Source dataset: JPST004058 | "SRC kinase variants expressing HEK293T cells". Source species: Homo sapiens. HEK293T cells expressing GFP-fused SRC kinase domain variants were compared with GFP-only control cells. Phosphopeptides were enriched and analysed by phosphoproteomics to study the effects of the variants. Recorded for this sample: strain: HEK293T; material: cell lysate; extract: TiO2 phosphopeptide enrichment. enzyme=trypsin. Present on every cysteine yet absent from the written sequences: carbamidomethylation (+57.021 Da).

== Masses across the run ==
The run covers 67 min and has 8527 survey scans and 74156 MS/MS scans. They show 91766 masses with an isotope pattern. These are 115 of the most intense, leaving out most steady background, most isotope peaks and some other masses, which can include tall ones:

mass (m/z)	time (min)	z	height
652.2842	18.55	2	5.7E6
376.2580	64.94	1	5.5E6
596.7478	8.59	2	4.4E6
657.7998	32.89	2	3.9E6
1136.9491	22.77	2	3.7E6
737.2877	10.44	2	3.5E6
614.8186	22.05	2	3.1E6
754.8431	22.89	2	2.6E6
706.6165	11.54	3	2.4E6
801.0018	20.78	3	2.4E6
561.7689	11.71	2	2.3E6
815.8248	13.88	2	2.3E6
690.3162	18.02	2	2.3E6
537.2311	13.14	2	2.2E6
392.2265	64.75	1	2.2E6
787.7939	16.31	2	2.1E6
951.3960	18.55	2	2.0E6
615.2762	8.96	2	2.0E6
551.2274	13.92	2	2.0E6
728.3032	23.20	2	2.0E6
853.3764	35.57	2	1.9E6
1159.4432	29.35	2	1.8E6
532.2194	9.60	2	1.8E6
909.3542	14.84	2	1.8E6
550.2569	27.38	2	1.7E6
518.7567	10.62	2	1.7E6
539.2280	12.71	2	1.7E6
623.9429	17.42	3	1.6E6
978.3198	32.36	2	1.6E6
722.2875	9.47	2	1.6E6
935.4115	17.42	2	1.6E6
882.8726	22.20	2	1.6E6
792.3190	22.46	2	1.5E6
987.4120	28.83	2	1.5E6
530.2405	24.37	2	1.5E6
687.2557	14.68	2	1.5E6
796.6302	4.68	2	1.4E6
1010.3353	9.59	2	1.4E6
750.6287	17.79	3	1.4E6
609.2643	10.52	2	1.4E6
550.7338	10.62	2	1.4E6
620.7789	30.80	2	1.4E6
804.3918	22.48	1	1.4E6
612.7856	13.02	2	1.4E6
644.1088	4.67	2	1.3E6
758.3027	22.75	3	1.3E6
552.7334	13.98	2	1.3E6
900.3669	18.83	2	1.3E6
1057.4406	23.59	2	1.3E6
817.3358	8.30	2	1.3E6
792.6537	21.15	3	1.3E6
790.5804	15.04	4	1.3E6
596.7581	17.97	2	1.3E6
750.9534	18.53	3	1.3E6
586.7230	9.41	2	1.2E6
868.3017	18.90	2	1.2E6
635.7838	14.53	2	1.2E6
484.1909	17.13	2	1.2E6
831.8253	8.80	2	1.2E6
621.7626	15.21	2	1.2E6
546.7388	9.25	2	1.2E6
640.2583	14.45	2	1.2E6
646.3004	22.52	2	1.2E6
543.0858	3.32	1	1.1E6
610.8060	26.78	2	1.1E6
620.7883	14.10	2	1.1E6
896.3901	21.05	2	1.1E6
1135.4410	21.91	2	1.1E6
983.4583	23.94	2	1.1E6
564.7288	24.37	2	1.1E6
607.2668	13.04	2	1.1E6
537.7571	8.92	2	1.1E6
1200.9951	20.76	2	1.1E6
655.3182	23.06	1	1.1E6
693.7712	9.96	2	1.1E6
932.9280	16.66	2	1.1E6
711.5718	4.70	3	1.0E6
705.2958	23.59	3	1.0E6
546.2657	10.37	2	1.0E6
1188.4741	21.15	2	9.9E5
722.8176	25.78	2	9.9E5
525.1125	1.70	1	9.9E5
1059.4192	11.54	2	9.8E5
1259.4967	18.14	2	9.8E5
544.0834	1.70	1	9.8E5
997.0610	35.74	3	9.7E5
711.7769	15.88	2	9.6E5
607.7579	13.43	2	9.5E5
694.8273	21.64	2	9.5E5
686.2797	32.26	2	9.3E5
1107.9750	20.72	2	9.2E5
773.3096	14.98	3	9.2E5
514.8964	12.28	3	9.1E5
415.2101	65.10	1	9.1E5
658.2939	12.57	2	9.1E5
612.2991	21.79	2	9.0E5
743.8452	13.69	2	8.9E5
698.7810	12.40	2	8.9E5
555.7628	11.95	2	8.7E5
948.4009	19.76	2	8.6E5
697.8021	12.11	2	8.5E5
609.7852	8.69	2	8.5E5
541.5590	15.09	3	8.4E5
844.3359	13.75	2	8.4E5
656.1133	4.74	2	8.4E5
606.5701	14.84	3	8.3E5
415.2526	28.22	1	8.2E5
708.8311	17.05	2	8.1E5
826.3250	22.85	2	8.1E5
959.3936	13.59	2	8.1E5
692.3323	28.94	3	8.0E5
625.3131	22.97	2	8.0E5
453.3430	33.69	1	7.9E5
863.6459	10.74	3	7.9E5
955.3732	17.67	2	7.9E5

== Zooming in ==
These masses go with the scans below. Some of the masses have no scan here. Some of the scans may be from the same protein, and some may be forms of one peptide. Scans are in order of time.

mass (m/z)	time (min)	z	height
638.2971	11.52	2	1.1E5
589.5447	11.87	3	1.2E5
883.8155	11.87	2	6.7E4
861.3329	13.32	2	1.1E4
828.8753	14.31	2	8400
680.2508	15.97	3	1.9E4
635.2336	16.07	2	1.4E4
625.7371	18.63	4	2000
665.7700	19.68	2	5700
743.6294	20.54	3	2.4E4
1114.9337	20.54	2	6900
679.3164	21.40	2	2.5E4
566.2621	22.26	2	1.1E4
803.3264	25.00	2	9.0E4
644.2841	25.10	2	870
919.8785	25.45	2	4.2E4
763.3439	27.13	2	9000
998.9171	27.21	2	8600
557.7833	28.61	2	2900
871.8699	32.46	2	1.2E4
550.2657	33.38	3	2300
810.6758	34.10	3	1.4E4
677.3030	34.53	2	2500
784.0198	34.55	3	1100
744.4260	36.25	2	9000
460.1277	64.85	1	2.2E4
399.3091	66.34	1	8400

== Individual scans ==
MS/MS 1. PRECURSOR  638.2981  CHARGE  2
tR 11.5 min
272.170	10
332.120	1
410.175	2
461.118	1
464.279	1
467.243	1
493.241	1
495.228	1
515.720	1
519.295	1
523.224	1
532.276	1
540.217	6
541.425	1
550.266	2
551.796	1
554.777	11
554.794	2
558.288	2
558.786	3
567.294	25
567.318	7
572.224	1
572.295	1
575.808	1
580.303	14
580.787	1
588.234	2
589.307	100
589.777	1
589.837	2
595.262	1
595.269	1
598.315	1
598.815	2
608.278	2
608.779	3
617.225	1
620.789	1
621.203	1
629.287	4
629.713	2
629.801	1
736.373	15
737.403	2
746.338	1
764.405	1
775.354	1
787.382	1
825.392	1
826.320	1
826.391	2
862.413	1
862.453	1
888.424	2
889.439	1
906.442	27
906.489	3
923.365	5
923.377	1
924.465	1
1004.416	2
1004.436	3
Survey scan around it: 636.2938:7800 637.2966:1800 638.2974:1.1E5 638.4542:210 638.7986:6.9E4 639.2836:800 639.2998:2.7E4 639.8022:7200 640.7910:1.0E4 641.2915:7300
ID: PVRPGGGDTS[+79.9663]PR
Confidence: weak, 45%
Other candidates: none
Peak annotations: 272.170 (y2), 540.217 (y4), 589.307 (p-H3PO4 2+), 589.777 (y11 2+), 629.287 (p-H2O 2+), 736.373 (b8), 825.392 (y9-H3PO4), 826.320 (y8), 906.442 (b10-H3PO4), 923.365 (y9), 1004.416 (b10)

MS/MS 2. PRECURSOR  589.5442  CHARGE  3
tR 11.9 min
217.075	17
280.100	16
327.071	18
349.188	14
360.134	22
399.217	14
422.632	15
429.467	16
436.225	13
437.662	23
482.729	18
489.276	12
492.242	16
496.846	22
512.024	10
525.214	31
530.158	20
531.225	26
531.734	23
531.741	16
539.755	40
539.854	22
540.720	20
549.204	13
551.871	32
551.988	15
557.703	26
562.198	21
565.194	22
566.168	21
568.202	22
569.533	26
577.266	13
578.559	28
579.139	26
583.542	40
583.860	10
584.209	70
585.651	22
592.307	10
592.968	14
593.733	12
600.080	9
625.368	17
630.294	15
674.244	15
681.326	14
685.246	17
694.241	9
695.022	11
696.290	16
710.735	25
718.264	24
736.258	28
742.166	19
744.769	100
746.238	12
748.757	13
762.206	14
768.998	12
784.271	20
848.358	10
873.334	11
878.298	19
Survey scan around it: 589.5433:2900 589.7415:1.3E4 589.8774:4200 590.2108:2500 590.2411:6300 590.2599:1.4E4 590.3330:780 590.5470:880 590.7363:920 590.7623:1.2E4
ID: DYTY[+79.9663]RDY[+79.9663]GHSSSR
Confidence: strong, 90%
Other candidates: none
Peak annotations: 349.188 (y3), 496.846 (y11 3+), 583.542 (p-H2O 3+), 583.860 (p-NH3 3+), 630.294 (y6), 685.246 (y10-H2O 2+), 694.241 (y10 2+), 736.258 (y11-NH3 2+), 744.769 (y11 2+), 873.334 (y7)

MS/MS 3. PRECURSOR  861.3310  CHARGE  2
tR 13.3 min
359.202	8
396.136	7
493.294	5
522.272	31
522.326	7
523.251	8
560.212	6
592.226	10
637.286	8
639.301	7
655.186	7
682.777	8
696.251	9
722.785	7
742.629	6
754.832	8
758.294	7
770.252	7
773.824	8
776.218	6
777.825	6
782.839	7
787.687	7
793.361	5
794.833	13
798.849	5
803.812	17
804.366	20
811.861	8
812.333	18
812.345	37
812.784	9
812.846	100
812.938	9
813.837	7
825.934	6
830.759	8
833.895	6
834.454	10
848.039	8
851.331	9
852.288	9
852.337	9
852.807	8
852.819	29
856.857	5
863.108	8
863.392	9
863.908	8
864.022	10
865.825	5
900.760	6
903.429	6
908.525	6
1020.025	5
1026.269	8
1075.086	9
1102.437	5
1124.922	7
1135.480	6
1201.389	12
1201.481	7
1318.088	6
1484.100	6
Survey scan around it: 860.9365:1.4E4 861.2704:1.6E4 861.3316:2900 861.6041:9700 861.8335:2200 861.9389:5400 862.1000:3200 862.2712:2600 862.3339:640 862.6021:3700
ID: DYGHSSS[+79.9663]RDDYPSR
Confidence: weak, 40%
Other candidates: DYGHSS[+79.9663]SRDDYPSR [weak, 40%]; DYGHS[+79.9663]SSRDDYPSR [very weak, 5%]
Peak annotations (first sequence): 359.202 (y3), 522.272 (y4), 560.212 (b5), 637.286 (y5), 754.832 (y13-H3PO4 2+), 803.812 (y13 2+), 812.345 (p-H3PO4 2+), 852.337 (p-H2O 2+), 852.819 (p-NH3 2+), 1102.437 (b10-H3PO4)

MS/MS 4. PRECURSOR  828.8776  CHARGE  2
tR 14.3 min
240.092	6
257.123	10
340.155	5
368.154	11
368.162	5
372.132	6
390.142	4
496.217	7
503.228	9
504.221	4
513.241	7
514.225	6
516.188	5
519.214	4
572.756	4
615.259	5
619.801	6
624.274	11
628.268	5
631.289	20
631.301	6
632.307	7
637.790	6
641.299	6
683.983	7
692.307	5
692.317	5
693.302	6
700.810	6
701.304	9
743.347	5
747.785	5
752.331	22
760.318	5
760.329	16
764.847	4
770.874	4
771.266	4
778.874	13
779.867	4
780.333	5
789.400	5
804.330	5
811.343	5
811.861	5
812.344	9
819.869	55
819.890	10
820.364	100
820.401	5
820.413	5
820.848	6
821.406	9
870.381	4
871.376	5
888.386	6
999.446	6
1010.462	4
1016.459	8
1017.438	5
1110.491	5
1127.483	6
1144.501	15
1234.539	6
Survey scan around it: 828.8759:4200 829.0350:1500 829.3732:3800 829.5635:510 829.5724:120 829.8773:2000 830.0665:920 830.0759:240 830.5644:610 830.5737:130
ID: QQQQQQQEQLY[+79.9663]K
Confidence: very strong, 99%
Other candidates: none
Peak annotations: 257.123 (b2), 368.154 (b3-NH3), 372.132 (y2-H2O), 390.142 (y2), 496.217 (b4-NH3), 503.228 (y3), 513.241 (b4), 514.225 (int. QQQE), 572.756 (y8 2+), 624.274 (b5-NH3), 628.268 (y9-NH3 2+), 631.289 (y4), 641.299 (b5), 692.307 (y10-NH3 2+), 700.810 (y10 2+), 752.331 (b6-NH3), 760.329 (y5), 764.847 (y11 2+), 819.869 (p-H2O 2+), 820.364 (p-NH3 2+), 870.381 (y6-H2O), 871.376 (y6-H2O isotope), 888.386 (y6), 1016.459 (y7), 1127.483 (y8-NH3), 1144.501 (y8)

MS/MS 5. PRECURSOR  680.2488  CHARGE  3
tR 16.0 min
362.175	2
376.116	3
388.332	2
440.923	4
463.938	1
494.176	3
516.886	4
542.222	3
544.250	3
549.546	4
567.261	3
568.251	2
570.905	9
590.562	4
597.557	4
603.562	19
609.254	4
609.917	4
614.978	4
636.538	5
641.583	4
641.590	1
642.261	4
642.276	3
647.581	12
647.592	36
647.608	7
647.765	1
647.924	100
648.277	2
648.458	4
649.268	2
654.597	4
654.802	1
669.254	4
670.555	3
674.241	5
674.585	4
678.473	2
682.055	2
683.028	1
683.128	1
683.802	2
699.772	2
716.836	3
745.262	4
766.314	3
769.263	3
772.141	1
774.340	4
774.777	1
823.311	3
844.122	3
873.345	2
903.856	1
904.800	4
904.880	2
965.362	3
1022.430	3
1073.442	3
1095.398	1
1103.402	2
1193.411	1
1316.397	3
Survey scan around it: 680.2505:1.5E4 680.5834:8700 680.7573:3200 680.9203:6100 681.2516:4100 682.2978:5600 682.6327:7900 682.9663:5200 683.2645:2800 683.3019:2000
ID: DDYPS[+79.9663]RGY[+79.9663]SDRDGYGR
Confidence: very weak, 35%
Other candidates: DDYPSRGY[+79.9663]S[+79.9663]DRDGYGR [very weak, 30%]; DDYPS[+79.9663]RGYS[+79.9663]DRDGYGR [very weak, 10%]
Peak annotations (first sequence): 362.175 (y6 2+), 376.116 (b3-H2O), 567.261 (y5), 603.562 (y14 3+), 647.592 (p-H3PO4 3+), 674.241 (p-H2O 3+), 674.585 (p-NH3 3+), 745.262 (b12-H3PO4 2+), 774.777 (y12 2+), 823.311 (y13 2+), 1103.402 (b9-H3PO4), 1316.397 (b10)

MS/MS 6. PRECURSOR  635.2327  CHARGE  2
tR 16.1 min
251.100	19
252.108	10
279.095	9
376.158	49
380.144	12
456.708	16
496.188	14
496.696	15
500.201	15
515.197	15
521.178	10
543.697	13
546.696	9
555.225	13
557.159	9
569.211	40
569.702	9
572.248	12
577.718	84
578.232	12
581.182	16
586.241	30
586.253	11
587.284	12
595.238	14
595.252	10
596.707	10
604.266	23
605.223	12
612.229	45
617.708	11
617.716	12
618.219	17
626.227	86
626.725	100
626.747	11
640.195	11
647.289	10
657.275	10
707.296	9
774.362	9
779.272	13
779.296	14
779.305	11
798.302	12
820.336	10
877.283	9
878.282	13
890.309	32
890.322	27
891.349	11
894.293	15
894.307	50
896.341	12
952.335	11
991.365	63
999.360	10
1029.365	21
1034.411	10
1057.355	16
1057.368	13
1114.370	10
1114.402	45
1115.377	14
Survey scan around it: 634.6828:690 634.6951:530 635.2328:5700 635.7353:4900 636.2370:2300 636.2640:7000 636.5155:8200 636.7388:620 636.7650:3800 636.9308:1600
ID: DYTY[+79.9663]RDYGH
Confidence: very strong, 99%
Other candidates: none
Peak annotations: 251.100 (a2), 279.095 (b2), 376.158 (y3), 380.144 (b3), 496.188 (y7 2+), 569.211 (y8-NH3 2+), 577.718 (y8 2+), 586.241 (p-H3PO4 2+), 626.227 (p-H2O 2+), 626.725 (p-NH3 2+), 647.289 (y5), 779.272 (b5), 877.283 (b6-NH3), 890.322 (y6), 894.307 (b6), 991.365 (y7), 1029.365 (a7), 1057.368 (b7), 1114.402 (b8)

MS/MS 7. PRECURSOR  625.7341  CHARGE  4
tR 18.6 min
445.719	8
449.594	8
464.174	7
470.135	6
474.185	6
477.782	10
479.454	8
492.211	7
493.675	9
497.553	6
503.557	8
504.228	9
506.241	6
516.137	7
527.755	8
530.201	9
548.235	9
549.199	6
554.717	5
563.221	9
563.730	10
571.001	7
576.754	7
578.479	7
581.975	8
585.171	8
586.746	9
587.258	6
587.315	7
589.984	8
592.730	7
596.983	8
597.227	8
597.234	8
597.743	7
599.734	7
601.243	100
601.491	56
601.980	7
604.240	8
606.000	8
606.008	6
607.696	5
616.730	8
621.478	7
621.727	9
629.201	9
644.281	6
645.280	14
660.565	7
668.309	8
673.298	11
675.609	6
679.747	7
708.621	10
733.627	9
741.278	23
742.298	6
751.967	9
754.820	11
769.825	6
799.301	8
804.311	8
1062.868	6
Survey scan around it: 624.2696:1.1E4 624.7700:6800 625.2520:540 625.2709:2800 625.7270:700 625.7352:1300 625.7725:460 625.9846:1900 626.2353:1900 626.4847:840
ID: none found

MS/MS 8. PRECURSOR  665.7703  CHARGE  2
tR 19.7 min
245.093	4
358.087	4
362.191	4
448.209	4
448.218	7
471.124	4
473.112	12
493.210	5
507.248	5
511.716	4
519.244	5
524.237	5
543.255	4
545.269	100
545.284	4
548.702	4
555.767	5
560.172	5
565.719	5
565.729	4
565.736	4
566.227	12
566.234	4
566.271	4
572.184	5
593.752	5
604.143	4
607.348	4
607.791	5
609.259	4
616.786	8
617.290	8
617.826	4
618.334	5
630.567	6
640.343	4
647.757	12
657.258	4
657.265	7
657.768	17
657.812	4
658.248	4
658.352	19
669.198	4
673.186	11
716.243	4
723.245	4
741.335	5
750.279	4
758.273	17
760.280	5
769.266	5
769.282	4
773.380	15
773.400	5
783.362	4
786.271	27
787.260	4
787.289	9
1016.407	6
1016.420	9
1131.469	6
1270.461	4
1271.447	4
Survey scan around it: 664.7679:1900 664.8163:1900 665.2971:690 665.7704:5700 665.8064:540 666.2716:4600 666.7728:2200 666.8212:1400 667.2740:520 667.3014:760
ID: AENY[+79.9663]DIPSADR
Confidence: very strong, 99%
Other candidates: none
Peak annotations: 448.218 (y4), 545.269 (y5), 565.729 (y9 2+), 566.234 (y9 2+ isotope), 616.786 (p-H3PO4 2+), 617.290 (p-H3PO4 2+ isotope), 640.343 (y6-H2O), 657.258 (p-NH3 2+), 658.352 (y6), 673.186 (b5), 758.273 (a6), 773.380 (y7), 786.271 (b6), 1016.407 (y8)

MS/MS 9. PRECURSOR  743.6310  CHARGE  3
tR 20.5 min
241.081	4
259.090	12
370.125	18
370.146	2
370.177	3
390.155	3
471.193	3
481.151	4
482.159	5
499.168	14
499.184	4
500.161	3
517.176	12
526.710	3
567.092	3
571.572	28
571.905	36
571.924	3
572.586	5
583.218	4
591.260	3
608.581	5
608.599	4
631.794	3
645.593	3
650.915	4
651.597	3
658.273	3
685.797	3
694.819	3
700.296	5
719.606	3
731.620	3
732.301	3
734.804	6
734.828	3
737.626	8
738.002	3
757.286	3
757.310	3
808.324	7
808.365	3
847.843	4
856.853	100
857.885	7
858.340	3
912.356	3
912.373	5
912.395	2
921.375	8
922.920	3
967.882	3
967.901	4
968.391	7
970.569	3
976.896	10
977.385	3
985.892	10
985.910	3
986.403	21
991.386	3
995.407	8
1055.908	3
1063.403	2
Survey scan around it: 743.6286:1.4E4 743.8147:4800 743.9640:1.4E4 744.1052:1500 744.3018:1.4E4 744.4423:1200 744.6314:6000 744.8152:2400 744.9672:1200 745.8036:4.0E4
ID: EEEEPMDTSSVTHTEHY[+79.9663]K
Confidence: strong, 90%
Other candidates: none
Peak annotations: 241.081 (b2-H2O), 259.090 (b2), 370.125 (b3-H2O), 370.146 (y5-H2O 2+), 499.168 (b4-H2O), 517.176 (b4), 591.260 (y9 2+), 737.626 (p-H2O 3+), 757.286 (y5), 808.324 (y13 2+), 847.843 (y14-H2O 2+), 856.853 (y14 2+), 912.373 (y15-H2O 2+), 921.375 (y15 2+), 976.896 (y16-H2O 2+), 977.385 (y7-H2O), 985.892 (y16 2+), 995.407 (y7)

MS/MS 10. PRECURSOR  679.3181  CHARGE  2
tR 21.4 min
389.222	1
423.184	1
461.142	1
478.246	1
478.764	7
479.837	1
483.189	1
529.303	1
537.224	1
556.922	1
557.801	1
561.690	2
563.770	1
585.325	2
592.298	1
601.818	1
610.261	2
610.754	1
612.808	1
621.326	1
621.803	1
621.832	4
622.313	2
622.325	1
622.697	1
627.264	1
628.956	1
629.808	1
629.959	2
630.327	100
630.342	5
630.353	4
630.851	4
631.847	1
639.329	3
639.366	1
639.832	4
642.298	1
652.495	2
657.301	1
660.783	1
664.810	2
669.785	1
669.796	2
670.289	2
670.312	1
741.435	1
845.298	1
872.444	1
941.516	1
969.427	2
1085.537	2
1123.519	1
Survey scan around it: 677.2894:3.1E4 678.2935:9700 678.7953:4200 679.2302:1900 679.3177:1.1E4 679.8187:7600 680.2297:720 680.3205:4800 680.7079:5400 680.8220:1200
ID: SFS[+79.9663]SQRPVVDR
Confidence: moderate, 65%
Other candidates: S[+79.9663]FSSQRPVVDR [very weak, 30%]
Peak annotations (first sequence): 389.222 (y3), 478.764 (y8 2+), 585.325 (y5), 630.327 (p-H3PO4 2+), 670.312 (p-H2O 2+), 741.435 (y6), 969.427 (b8), 1085.537 (b10-H3PO4), 1123.519 (y9)

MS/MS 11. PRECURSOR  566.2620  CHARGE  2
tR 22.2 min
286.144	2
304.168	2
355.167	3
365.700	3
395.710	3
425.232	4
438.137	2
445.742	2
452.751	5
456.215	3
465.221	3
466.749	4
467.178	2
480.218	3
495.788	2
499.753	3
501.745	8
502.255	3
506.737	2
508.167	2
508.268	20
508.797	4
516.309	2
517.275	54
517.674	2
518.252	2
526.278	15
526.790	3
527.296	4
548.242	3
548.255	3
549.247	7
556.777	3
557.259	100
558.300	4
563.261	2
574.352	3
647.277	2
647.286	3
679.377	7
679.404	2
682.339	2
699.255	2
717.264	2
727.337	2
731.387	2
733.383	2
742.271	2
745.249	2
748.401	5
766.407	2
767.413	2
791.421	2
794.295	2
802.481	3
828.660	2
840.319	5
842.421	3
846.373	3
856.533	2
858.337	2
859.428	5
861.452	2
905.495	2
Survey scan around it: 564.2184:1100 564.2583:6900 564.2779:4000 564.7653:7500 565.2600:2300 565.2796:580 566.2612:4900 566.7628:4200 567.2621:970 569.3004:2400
ID: ERS[+79.9663]YELVR
Confidence: very strong, 98%
Other candidates: none
Peak annotations: 355.167 (b3-H3PO4), 452.751 (y7-H3PO4 2+), 501.745 (y7 2+), 516.309 (y4), 517.275 (p-H3PO4 2+), 557.259 (p-H2O 2+), 647.277 (b5-H3PO4), 679.377 (y5), 745.249 (b5), 748.401 (y6-H3PO4), 840.319 (b6-H2O), 846.373 (y6), 858.337 (b6), 859.428 (b7-H3PO4)

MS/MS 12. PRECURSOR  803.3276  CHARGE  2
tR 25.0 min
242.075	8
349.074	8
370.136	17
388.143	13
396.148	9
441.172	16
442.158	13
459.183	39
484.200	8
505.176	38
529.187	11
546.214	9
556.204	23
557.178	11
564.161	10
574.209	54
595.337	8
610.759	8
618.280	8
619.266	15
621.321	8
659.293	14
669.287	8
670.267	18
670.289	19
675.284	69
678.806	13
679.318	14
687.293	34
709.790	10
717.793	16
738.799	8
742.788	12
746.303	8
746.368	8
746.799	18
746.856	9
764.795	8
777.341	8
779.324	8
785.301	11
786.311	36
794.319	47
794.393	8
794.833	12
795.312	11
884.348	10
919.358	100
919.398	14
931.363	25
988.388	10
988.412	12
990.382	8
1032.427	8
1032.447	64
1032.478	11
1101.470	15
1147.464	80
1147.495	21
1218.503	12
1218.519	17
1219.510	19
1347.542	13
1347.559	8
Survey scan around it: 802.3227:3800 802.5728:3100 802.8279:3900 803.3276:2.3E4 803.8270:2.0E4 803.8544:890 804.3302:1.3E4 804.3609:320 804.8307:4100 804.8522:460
ID: NGSEADIDEGLY[+79.9663]SR
Confidence: very strong, 99%
Other candidates: none
Peak annotations: 242.075 (b3-NH3), 370.136 (b4-H2O), 388.143 (b4), 441.172 (b5-H2O), 442.158 (b5-NH3), 459.183 (b5), 505.176 (y3), 546.214 (a6), 556.204 (b6-H2O), 557.178 (b6-NH3), 574.209 (b6), 669.287 (b7-H2O), 670.267 (b7-NH3), 675.284 (y5), 687.293 (b7), 717.793 (y12 2+), 746.303 (y13 2+), 785.301 (b8-NH3), 786.311 (y6-H2O), 794.319 (p-H2O 2+), 919.358 (y7), 931.363 (b9), 988.388 (b10), 1032.447 (y8), 1101.470 (b11), 1147.464 (y9), 1218.503 (y10), 1347.542 (y11)

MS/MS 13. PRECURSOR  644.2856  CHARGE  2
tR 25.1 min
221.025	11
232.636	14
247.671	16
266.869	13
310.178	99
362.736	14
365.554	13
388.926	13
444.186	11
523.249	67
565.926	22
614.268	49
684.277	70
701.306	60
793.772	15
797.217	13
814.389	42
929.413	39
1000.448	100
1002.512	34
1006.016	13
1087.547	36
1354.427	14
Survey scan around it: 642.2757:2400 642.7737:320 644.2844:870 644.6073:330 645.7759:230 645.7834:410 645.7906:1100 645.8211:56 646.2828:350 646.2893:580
ID: EASADLSPY[+79.9663]VR
Confidence: very strong, 99%
Other candidates: none
Peak annotations: 614.268 (y4), 684.277 (y5-NH3), 701.306 (y5), 814.389 (y6), 929.413 (y7), 1000.448 (y8)

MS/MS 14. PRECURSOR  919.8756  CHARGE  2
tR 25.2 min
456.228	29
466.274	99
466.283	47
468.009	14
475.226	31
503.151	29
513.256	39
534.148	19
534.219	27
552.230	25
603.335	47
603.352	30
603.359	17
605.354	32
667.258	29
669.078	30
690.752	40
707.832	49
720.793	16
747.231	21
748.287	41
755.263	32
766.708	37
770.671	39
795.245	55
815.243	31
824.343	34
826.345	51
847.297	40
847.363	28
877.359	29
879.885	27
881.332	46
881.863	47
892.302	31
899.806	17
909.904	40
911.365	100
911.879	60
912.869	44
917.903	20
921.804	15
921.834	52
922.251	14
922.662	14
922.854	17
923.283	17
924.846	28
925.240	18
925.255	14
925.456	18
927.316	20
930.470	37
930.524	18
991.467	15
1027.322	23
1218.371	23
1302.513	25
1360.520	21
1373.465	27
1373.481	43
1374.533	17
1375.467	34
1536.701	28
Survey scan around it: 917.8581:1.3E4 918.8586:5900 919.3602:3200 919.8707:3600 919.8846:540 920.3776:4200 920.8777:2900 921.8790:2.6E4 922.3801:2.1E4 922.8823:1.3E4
ID: STAYEDY[+79.9663]YYHPPPR
Confidence: moderate, 70%
Other candidates: STAYEDYY[+79.9663]YHPPPR [very weak, 10%]
Peak annotations (first sequence): 466.274 (y4), 534.219 (b5-H2O), 552.230 (b5), 603.335 (y5), 667.258 (b6), 911.365 (p-NH3 2+), 1373.465 (b10)

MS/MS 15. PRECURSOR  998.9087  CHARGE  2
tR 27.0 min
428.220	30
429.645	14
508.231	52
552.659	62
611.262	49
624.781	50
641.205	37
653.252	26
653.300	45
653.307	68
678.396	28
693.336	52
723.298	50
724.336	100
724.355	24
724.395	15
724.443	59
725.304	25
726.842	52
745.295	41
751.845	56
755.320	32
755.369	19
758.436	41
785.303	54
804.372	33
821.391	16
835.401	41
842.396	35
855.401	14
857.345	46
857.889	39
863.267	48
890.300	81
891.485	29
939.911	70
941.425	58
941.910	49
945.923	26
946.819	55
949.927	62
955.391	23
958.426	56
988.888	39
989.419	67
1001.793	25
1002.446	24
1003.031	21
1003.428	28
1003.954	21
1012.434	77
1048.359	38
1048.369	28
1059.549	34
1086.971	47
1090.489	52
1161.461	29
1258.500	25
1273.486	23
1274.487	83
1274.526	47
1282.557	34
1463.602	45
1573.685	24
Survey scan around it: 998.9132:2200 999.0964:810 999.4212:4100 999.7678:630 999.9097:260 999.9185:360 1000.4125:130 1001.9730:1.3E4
ID: QSHAASAAPQASS[+79.9663]PPDYTM
Confidence: weak, 45%
Other candidates: QSHAASAAPQAS[+79.9663]SPPDYTM [very weak, 15%]
Peak annotations (first sequence): 653.300 (b7), 723.298 (y6), 724.336 (b8), 804.372 (b9-NH3), 821.391 (b9), 890.300 (y7), 949.927 (p-H3PO4 2+), 1048.369 (y9), 1090.489 (b12-NH3), 1273.486 (y11), 1274.526 (b13)

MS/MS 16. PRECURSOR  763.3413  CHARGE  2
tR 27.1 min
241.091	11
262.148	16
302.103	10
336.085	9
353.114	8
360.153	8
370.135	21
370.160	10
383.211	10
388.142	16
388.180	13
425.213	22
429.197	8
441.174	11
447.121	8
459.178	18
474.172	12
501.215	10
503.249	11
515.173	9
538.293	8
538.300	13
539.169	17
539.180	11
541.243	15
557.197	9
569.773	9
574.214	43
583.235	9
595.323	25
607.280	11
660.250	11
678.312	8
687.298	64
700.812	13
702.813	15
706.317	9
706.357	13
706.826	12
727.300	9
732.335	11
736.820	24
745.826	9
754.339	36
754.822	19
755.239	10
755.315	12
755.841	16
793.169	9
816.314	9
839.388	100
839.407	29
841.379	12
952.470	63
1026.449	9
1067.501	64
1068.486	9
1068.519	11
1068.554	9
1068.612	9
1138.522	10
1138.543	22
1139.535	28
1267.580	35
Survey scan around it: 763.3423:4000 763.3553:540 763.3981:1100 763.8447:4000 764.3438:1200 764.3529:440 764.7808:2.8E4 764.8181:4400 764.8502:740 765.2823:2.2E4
Relative to scan 12, the neutral mass is about 79.97 Da lighter. Recurring here: that scan's b4, b5, b6 and b7. Shifted by that mass: scan 12's y3 to 425.213, y5 to 595.323, y7 to 839.388, y8 to 952.470, y9 to 1067.501.
ID: NGSEADIDEGLYSR
Confidence: very strong, 99%
Other candidates: none
Peak annotations: 241.091 (b3-H2O), 262.148 (y2), 360.153 (a4), 370.135 (b4-H2O), 388.142 (b4), 425.213 (y3), 429.197 (int. EADI), 441.174 (b5-H2O), 459.178 (b5), 538.300 (y4), 569.773 (y10 2+), 574.214 (b6), 595.323 (y5), 687.298 (b7), 706.317 (y13 2+), 706.357 (y6-H2O), 754.339 (p-H2O 2+), 754.822 (p-NH3 2+), 839.388 (y7), 952.470 (y8), 1067.501 (y9), 1138.543 (y10), 1267.580 (y11)

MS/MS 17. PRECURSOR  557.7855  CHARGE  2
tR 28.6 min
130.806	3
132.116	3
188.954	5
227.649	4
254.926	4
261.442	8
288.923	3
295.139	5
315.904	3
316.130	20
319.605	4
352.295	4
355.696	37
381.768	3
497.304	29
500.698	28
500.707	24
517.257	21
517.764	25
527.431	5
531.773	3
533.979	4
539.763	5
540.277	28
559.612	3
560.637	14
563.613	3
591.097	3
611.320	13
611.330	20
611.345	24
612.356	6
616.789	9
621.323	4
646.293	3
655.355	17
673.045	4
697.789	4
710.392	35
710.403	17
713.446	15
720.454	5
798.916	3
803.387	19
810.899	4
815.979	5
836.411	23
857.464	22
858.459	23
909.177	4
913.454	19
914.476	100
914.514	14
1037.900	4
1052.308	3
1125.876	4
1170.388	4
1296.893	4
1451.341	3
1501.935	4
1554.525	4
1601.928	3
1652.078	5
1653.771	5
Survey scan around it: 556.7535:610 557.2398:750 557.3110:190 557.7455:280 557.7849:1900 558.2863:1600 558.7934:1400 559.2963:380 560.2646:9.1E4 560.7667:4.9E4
ID: AEGFVDALHR
Confidence: very strong, 99%
Other candidates: none
Peak annotations: 355.696 (y6 2+), 611.330 (y5), 710.392 (y6), 803.387 (b8), 857.464 (y7), 914.476 (y8)

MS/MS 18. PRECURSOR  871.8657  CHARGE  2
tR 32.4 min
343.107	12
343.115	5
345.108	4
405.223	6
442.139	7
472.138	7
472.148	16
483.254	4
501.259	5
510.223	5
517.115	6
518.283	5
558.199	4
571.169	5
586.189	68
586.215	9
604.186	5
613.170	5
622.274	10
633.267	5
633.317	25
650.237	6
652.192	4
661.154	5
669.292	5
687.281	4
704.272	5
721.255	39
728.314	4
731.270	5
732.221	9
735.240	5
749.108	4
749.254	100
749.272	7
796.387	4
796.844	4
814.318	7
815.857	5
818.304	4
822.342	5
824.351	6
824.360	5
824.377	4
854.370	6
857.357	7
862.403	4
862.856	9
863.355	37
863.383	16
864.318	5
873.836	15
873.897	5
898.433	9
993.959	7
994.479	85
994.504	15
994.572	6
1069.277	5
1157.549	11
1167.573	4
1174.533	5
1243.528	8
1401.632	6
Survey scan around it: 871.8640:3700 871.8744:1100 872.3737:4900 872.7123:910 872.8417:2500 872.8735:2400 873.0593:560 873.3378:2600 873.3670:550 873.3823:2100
ID: VY[+79.9663]ENYPTYDLTER
Confidence: very strong, 99%
Other candidates: none
Peak annotations: 343.107 (b2), 472.148 (b3), 501.259 (y4-NH3), 518.283 (y4), 558.199 (a4), 586.189 (b4), 633.317 (y5), 721.255 (a5), 732.221 (b5-NH3), 749.254 (b5), 796.387 (y6), 822.342 (y12 2+), 862.856 (p-H2O 2+), 863.355 (p-NH3 2+), 994.479 (y8), 1157.549 (y9)

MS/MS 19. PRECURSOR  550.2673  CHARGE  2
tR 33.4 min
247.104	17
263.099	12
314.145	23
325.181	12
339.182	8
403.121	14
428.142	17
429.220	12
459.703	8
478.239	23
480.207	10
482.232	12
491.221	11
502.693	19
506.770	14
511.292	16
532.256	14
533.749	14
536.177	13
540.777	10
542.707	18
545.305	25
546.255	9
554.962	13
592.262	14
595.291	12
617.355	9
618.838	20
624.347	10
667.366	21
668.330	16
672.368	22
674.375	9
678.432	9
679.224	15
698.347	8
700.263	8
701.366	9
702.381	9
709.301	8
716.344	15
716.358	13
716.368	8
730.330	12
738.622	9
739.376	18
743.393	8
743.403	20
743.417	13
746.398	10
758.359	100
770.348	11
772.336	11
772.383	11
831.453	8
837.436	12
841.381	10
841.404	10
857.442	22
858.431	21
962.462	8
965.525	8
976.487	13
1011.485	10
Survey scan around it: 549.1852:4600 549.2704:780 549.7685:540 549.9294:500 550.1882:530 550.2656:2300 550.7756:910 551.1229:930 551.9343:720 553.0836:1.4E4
ID: no reliable match

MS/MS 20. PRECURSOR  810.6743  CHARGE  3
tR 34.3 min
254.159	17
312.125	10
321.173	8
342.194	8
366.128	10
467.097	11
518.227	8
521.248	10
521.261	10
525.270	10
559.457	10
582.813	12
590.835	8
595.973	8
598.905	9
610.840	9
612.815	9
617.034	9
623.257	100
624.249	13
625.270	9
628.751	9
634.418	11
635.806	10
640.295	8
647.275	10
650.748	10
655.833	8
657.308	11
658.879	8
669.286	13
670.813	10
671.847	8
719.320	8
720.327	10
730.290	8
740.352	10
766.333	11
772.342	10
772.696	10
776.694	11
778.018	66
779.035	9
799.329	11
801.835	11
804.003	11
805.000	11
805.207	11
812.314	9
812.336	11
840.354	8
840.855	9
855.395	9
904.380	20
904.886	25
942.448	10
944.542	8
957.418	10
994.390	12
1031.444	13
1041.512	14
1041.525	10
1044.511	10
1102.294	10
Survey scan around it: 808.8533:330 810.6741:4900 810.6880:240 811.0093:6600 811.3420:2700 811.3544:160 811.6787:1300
ID: RPPS[+79.9663]PDVIVLS[+79.9663]DNEQPSS[+79.9663]PR
Confidence: very weak, 30%
Other candidates: none
Peak annotations: 254.159 (b2), 521.261 (b9 2+), 525.270 (y5-H3PO4), 623.257 (y5), 730.290 (b6), 778.018 (p-H3PO4 3+), 805.000 (p-NH3 3+), 812.336 (b7-NH3), 840.354 (b14 2+), 840.855 (b14 2+ isotope), 855.395 (b15-H3PO4 2+), 904.380 (b15 2+), 904.886 (b15 2+ isotope), 942.448 (b8), 994.390 (y8), 1041.512 (b9)

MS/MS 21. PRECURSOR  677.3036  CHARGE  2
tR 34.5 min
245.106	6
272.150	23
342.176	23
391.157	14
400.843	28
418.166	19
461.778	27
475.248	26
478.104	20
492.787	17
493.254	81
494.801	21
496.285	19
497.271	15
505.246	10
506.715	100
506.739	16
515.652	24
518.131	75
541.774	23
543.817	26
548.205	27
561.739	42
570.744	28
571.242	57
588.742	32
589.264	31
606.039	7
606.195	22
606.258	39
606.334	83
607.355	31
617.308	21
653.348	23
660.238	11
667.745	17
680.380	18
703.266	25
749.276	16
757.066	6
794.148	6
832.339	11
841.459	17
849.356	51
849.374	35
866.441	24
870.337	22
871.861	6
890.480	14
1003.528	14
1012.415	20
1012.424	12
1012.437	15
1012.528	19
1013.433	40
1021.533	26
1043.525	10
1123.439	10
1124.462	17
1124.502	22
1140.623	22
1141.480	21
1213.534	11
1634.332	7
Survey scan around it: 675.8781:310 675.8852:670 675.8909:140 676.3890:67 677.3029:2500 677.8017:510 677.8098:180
ID: AAAQYY[+79.9663]LGNFR
Confidence: very strong, 99%
Other candidates: none
Peak annotations: 342.176 (b4), 493.254 (y4), 506.715 (y7 2+), 570.744 (y8 2+), 606.195 (int. AQYY[+79.9663]), 606.258 (y9 2+), 606.334 (y5), 832.339 (y6-NH3), 1012.424 (y7)

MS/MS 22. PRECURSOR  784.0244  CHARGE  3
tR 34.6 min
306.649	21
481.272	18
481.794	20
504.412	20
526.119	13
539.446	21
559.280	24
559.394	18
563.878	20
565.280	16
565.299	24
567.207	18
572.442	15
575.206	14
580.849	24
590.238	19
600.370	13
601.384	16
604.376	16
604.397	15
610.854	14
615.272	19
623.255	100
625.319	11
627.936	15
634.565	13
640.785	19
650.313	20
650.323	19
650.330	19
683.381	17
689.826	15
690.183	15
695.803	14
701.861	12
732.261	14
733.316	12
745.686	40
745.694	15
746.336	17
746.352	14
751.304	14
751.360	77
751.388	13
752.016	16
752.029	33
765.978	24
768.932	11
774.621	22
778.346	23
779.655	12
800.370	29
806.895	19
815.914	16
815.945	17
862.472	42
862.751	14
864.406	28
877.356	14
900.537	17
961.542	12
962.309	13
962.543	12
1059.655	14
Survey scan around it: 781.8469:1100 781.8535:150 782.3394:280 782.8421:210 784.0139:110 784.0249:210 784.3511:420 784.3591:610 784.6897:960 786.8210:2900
ID: RPPSPDVIVLS[+79.9663]DNEQPSS[+79.9663]PR
Confidence: moderate, 70%
Other candidates: RPPSPDVIVLS[+79.9663]DNEQPS[+79.9663]SPR [very weak, 20%]
Peak annotations (first sequence): 481.272 (b9 2+), 526.119 (int. S[+79.9663]DNE), 623.255 (y5), 650.323 (b6), 695.803 (y12-H3PO4 2+), 733.316 (y6-H2O), 751.304 (y6), 751.360 (p-H3PO4 3+), 751.388 (b14-H3PO4 2+), 778.346 (p-NH3 3+), 800.370 (b14 2+), 862.472 (b8), 864.406 (b15 2+), 961.542 (b9), 962.543 (b9 isotope)

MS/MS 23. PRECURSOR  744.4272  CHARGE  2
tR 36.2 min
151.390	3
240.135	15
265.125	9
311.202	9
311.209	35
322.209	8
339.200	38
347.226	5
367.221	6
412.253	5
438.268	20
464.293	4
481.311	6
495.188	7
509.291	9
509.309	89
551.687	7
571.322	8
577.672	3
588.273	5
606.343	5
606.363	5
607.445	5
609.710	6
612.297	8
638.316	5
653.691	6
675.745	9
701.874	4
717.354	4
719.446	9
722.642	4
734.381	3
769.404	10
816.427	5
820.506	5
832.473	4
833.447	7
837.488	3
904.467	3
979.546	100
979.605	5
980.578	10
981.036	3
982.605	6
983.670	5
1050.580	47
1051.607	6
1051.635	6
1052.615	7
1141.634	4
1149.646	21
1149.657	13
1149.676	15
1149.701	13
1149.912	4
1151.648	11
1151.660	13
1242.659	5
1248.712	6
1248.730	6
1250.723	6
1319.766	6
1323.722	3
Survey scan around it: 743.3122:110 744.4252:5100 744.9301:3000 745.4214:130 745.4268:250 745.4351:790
ID: [-17.0265]-QVKIGDFGLVTSLK
Confidence: very weak, 35%
Other candidates: none
Peak annotations: 311.209 (a3), 339.200 (b3), 347.226 (y3), 481.311 (a5), 509.309 (b5), 571.322 (b11 2+), 979.546 (y9), 1141.634 (b11), 1149.646 (y11), 1323.722 (b13-H2O)

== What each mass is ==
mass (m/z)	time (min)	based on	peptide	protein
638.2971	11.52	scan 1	PVRPGGGDTS[+79.9663]PR (only a guess)	PRRC2B, if the peptide is right
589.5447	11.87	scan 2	DYTY[+79.9663]RDY[+79.9663]GHSSSR	RBMX (or a close relative)
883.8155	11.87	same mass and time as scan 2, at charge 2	DYTY[+79.9663]RDY[+79.9663]GHSSSR	RBMX (or a close relative)
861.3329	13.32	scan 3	DYGHSSS[+79.9663]RDDYPSR (site uncertain)	RBMX (or a close relative)
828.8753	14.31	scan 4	QQQQQQQEQLY[+79.9663]K	PRRC2B
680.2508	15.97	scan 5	DDYPS[+79.9663]RGY[+79.9663]SDRDGYGR (only a guess)	RBMX, if the peptide is right
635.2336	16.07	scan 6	DYTY[+79.9663]RDYGH	RBMX (or a close relative)
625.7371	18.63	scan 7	unknown	-
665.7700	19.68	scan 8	AENY[+79.9663]DIPSADR	UBA1
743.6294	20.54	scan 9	EEEEPMDTSSVTHTEHY[+79.9663]K	HNRNPR
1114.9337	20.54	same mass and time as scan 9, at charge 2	EEEEPMDTSSVTHTEHY[+79.9663]K	HNRNPR
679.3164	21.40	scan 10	SFS[+79.9663]SQRPVVDR (site uncertain)	PRRC2B
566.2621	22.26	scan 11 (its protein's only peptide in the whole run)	ERS[+79.9663]YELVR	KDM5B (rests on one peptide)
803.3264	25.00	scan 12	NGSEADIDEGLY[+79.9663]SR	UBA1
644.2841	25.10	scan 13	EASADLSPY[+79.9663]VR	AP3B1
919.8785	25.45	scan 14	STAYEDY[+79.9663]YYHPPPR (uncertain)	HNRNPR, if the peptide is right
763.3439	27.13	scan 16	NGSEADIDEGLYSR	UBA1
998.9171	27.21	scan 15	QSHAASAAPQASS[+79.9663]PPDYTM (only a guess)	FUBP3, if the peptide is right
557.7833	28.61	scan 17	AEGFVDALHR	FUBP3
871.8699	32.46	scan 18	VY[+79.9663]ENYPTYDLTER	DEK
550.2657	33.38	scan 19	unknown	-
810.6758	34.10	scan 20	RPPS[+79.9663]PDVIVLS[+79.9663]DNEQPSS[+79.9663]PR (only a guess)	GATAD2A, if the peptide is right
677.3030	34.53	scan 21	AAAQYY[+79.9663]LGNFR	TTC4
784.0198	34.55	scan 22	RPPSPDVIVLS[+79.9663]DNEQPSS[+79.9663]PR (site uncertain)	GATAD2A
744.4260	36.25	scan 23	[-17.0265]-QVKIGDFGLVTSLK (only a guess)	EIF2AK2, if the peptide is right
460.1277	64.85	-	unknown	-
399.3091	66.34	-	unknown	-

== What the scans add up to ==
- Scans 2, 3 and 6: 3 peptides of RNA-binding motif protein, X chromosome (RBMX, P38159). These scans cover residues 240-258 of its 391 residues. Each could also come from a close relative. Scan 5 may belong here too.
- Scans 4 and 10: 2 peptides of Protein PRRC2B (PRRC2B, Q5JSZ5). These scans cover residues 631-642 and 1420-1430 of its 2229 residues. Scan 1 may belong here too.
- Scans 8, 12 and 16: 2 peptides of Ubiquitin-like modifier-activating enzyme 1 (UBA1, P22314). These scans cover residues 44-57 and 870-880 of its 1058 residues.